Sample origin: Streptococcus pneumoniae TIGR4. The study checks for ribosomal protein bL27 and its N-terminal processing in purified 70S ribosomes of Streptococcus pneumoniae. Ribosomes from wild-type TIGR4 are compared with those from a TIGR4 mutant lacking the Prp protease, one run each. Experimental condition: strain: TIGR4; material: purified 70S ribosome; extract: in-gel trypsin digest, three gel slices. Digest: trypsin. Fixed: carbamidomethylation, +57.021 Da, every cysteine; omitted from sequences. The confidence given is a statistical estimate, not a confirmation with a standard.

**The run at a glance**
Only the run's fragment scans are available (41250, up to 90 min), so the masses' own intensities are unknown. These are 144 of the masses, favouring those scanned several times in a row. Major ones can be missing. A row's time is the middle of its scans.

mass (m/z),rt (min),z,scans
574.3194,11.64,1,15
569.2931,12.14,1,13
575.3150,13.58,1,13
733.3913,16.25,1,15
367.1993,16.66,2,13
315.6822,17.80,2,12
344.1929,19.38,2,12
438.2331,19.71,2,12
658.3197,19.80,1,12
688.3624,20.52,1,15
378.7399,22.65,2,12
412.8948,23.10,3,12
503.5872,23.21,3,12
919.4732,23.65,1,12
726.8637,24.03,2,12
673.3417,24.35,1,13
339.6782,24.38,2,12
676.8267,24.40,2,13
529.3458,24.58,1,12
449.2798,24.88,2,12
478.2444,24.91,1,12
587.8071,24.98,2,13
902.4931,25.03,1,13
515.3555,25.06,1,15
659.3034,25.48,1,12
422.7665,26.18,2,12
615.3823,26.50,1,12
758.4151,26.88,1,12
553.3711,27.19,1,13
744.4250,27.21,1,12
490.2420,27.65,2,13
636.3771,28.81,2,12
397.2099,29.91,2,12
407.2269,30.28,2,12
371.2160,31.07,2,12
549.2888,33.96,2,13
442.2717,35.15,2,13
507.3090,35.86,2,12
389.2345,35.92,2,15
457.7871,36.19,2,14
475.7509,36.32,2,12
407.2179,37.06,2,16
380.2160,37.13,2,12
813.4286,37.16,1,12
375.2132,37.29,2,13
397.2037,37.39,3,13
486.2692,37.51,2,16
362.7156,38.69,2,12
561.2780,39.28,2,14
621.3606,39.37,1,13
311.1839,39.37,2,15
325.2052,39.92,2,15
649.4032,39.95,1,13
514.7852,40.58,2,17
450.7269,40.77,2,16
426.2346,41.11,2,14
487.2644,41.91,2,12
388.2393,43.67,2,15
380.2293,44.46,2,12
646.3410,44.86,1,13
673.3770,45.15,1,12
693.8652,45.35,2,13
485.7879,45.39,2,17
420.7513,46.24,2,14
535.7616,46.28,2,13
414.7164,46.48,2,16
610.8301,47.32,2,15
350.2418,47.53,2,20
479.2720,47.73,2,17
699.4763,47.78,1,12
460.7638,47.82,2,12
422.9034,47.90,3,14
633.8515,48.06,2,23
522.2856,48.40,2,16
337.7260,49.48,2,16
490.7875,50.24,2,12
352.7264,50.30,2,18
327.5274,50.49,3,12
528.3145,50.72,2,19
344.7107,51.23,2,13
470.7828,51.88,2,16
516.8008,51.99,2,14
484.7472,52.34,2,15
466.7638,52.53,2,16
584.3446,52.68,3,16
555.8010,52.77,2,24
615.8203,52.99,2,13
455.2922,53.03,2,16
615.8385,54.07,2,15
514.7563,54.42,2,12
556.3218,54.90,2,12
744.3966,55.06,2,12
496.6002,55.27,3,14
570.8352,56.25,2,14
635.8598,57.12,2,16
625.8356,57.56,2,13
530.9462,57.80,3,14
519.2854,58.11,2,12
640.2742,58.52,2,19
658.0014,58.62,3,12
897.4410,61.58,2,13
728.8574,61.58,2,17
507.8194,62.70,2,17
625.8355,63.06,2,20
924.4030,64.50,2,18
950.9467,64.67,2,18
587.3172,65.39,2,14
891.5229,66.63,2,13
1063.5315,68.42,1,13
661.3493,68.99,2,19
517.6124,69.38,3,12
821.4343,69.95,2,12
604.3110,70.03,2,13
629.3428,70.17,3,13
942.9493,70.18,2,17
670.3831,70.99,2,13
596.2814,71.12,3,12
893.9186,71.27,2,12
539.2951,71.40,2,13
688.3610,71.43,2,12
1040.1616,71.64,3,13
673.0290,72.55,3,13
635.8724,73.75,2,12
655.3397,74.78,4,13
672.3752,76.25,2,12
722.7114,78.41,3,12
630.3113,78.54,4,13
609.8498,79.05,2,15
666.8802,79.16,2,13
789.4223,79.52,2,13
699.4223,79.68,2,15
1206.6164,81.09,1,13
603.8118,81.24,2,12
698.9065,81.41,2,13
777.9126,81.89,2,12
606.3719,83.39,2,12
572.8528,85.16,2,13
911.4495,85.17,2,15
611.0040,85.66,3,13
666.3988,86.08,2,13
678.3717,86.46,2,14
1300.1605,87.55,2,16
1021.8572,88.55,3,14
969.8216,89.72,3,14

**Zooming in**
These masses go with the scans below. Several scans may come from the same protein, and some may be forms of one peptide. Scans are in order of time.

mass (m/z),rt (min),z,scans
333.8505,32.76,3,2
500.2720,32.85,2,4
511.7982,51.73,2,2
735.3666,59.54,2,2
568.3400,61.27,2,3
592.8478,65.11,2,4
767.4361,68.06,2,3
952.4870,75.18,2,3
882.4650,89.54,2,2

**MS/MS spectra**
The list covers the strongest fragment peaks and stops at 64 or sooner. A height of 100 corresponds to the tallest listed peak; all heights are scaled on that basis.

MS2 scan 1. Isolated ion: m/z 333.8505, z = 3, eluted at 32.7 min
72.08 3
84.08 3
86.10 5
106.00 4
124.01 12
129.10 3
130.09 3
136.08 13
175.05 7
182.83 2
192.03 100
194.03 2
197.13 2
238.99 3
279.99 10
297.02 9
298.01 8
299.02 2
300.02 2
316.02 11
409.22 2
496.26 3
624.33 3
Peptide candidates:
#1 YLVQSPHR | high, 90%
Protein: Uncharacterized RNA methyltransferase SP_1029 (SP_1029, Q97R12) (or a close relative)
Fragment matches: 72.08 imm. V, 86.10 imm. L/I, 136.08 imm. Y, 496.26 y4, 624.33 y5

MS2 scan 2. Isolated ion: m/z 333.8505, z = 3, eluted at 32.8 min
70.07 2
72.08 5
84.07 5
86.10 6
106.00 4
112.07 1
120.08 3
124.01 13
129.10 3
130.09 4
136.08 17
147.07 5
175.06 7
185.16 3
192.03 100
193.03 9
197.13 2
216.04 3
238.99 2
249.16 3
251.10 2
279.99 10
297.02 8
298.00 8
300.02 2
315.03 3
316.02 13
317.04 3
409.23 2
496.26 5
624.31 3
Peptide candidates:
#1 YLVQSPHR | high, 90%
Protein: Uncharacterized RNA methyltransferase SP_1029 (SP_1029, Q97R12) (or a close relative)
Fragment matches: 70.07 imm. P, 72.08 imm. V, 86.10 imm. L/I, 136.08 imm. Y, 249.16 a2, 409.23 y3, 496.26 y4, 624.31 y5

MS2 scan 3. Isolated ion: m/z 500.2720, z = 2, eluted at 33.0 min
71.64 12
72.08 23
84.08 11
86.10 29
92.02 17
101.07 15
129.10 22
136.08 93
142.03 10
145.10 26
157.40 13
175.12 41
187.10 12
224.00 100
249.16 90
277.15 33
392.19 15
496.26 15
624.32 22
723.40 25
Peptide candidates:
#1 YLVQSPHR | very high, 99%
Protein: Uncharacterized RNA methyltransferase SP_1029 (SP_1029, Q97R12) (or a close relative)
Fragment matches: 72.08 imm. V, 86.10 imm. L/I, 101.07 imm. Q, 136.08 imm. Y, 175.12 y1, 249.16 a2, 277.15 b2, 496.26 y4, 624.32 y5, 723.40 y6

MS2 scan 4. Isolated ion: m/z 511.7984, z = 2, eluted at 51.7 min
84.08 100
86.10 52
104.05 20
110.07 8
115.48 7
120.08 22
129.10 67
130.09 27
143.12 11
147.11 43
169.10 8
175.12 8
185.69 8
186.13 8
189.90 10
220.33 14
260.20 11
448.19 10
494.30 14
Peptide candidates:
#1 KGLTESFIK | very high, 99%
Protein: Uncharacterized RNA methyltransferase SP_1029 (SP_1029, Q97R12) (or a close relative)
Fragment matches: 84.08 imm. K-NH3, 86.10 imm. L/I, 120.08 imm. F, 129.10 y1-H2O, 130.09 y1-NH3, 147.11 y1, 169.10 b2-NH3, 186.13 b2, 260.20 y2, 494.30 y4

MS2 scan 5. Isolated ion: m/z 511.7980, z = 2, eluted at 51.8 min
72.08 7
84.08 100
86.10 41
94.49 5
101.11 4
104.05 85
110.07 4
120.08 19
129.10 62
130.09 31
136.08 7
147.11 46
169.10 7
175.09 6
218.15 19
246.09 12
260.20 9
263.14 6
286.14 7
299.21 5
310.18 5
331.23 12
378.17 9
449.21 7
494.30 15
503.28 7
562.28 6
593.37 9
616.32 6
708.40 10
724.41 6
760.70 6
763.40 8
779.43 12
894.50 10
Same precursor as scan 4 and at about the same time. Recurring here: scan 4's y1, y2 and y4.
Peptide candidates:
#1 KGLTESFIK | very high, 99%
Protein: Uncharacterized RNA methyltransferase SP_1029 (SP_1029, Q97R12) (or a close relative)
Fragment matches: 84.08 imm. K-NH3, 86.10 imm. L/I, 101.11 a1, 120.08 imm. F, 129.10 y1-H2O, 130.09 y1-NH3, 147.11 y1, 169.10 b2-NH3, 260.20 y2, 299.21 b3, 494.30 y4, 503.28 precursor-NH3++, 616.32 b6, 763.40 b7, 894.50 y8
Probably co-isolated: GGMADVYLAK (2+), giving 218.15 y2, 246.09 b3, 593.37 y5, 708.40 y6, 779.43 y7

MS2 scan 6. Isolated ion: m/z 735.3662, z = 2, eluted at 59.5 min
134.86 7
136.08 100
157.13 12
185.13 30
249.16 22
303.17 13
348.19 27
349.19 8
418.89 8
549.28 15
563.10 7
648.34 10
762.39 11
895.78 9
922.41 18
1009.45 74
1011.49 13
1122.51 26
Peptide candidates:
#1 IAYISCNVATMAR | very high, 99%
Protein: Uncharacterized RNA methyltransferase SP_1029 (SP_1029, Q97R12) (or a close relative)
Fragment matches: 136.08 imm. Y, 157.13 a2, 185.13 b2, 348.19 b3, 549.28 y5, 648.34 y6, 762.39 y7, 922.41 y8, 1009.45 y9

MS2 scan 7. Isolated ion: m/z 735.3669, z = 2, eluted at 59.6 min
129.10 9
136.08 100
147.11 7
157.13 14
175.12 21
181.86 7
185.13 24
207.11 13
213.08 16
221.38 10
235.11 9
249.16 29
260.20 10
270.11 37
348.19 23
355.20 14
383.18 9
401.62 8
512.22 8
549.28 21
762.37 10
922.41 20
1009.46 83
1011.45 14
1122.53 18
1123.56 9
The same precursor as scan 6 and at about the same time. The peaks in common include scan 6's b2, b3, y5, y8 and y9.
Peptide candidates:
#1 IAYISCNVATMAR | very high, 99%
Protein: Uncharacterized RNA methyltransferase SP_1029 (SP_1029, Q97R12) (or a close relative)
Fragment matches: 136.08 imm. Y, 157.13 a2, 175.12 y1, 185.13 b2, 207.11 int(AY-CO), 235.11 int(AY), 348.19 b3, 549.28 y5, 922.41 y8, 1009.46 y9, 1122.53 y10

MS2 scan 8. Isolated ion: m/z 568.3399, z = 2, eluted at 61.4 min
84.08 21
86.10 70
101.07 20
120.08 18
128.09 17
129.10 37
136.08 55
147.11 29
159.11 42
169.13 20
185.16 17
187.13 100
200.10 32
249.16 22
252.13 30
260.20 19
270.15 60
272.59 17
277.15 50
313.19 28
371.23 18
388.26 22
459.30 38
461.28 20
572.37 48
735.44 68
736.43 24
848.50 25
Peptide candidates:
#1 VSTLYIAQIK | very high, 99%
Protein: Uncharacterized RNA methyltransferase SP_1029 (SP_1029, Q97R12) (or a close relative)
Fragment matches: 84.08 imm. K-NH3, 86.10 imm. L/I, 101.07 imm. Q, 129.10 y1-H2O, 136.08 imm. Y, 147.11 y1, 159.11 a2, 249.16 int(LY-CO), 260.20 y2, 270.15 b3-H2O, 277.15 int(LY), 313.19 int(IAQ), 371.23 y3-NH3, 388.26 y3, 459.30 y4, 572.37 y5, 735.44 y6

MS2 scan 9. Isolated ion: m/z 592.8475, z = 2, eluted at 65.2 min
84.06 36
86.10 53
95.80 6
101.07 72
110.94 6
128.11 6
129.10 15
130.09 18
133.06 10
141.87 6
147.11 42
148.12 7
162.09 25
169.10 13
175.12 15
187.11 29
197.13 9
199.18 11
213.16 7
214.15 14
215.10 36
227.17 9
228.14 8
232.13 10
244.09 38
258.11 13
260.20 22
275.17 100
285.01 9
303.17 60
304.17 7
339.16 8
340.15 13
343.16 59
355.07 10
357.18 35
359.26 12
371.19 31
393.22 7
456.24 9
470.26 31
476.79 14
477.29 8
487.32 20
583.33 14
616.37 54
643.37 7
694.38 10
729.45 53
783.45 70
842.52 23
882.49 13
Peptide candidates:
#1 VDQLIEQVIK | very high, 99%
Protein: Uncharacterized RNA methyltransferase SP_1029 (SP_1029, Q97R12) (or a close relative)
Fragment matches: 86.10 imm. L/I, 101.07 imm. Q, 129.10 y1-H2O, 130.09 y1-NH3, 147.11 y1, 187.11 a2, 215.10 b2, 260.20 y2, 343.16 b3, 357.18 int(DQL), 359.26 y3, 371.19 int(IEQ), 456.24 b4, 470.26 int(DQLI), 476.79 y8-H2O++, 477.29 y8-NH3++, 487.32 y4, 616.37 y5, 729.45 y6, 842.52 y7

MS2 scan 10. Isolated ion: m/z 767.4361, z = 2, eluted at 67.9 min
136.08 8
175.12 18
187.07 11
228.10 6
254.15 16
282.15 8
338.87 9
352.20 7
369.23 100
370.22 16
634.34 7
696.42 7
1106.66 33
Peptide candidates:
#1 EGIQPTVILVDPPR | high, 90%
Protein: Uncharacterized RNA methyltransferase SP_1029 (SP_1029, Q97R12)
Fragment matches: 175.12 y1, 187.07 b2, 282.15 b3-H2O, 352.20 y3-NH3, 369.23 y3, 1106.66 y10

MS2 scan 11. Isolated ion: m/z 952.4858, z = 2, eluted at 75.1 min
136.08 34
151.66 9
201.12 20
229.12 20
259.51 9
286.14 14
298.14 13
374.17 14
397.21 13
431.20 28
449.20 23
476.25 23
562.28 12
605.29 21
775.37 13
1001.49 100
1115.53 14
Peptide candidates:
#1 EVYGVELIPEAVENSQK | high, 90%
Protein: Uncharacterized RNA methyltransferase SP_1029 (SP_1029, Q97R12)
Fragment matches: 136.08 imm. Y, 201.12 a2, 229.12 b2, 286.14 int(GVE), 374.17 b3-H2O, 397.21 int(PEAV), 431.20 b4-H2O, 449.20 b4, 476.25 y4, 605.29 y5, 1001.49 y9

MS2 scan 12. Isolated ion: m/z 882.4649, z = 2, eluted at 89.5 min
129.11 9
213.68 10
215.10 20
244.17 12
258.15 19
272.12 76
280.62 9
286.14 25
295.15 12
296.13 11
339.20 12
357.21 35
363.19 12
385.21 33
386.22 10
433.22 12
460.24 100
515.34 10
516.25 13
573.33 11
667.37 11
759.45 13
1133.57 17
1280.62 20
Peptide candidates:
#1 VDGLVFFVENALPSEK | high, 90%
Protein: Uncharacterized RNA methyltransferase SP_1029 (SP_1029, Q97R12) (or a close relative)
Fragment matches: 215.10 b2, 258.15 y2-H2O, 286.14 int(DGL), 357.21 a4, 363.19 y3, 385.21 b4, 460.24 y4, 573.33 y5, 1133.57 y10

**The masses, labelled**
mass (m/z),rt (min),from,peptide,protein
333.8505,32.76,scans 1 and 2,YLVQSPHR,SP_1029 (or a close relative)
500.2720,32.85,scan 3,YLVQSPHR,SP_1029 (or a close relative)
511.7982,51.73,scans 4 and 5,KGLTESFIK,SP_1029 (or a close relative)
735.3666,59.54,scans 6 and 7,IAYISCNVATMAR,SP_1029 (or a close relative)
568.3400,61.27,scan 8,VSTLYIAQIK,SP_1029 (or a close relative)
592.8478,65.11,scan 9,VDQLIEQVIK,SP_1029 (or a close relative)
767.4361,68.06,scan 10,EGIQPTVILVDPPR,SP_1029
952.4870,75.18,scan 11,EVYGVELIPEAVENSQK,SP_1029
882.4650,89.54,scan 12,VDGLVFFVENALPSEK,SP_1029 (or a close relative)

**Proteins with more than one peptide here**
- Scans 1, 2, 3, 4, 5, 6, 7, 8, 9, 10, 11 and 12: 8 peptides of Uncharacterized RNA methyltransferase SP_1029 (SP_1029, Q97R12). These scans cover residues 25-40, 60-67, 222-231, 328-344, 371-393, 403-415 and 492-501 of its 543 residues. 6 of the peptides could also come from a close relative.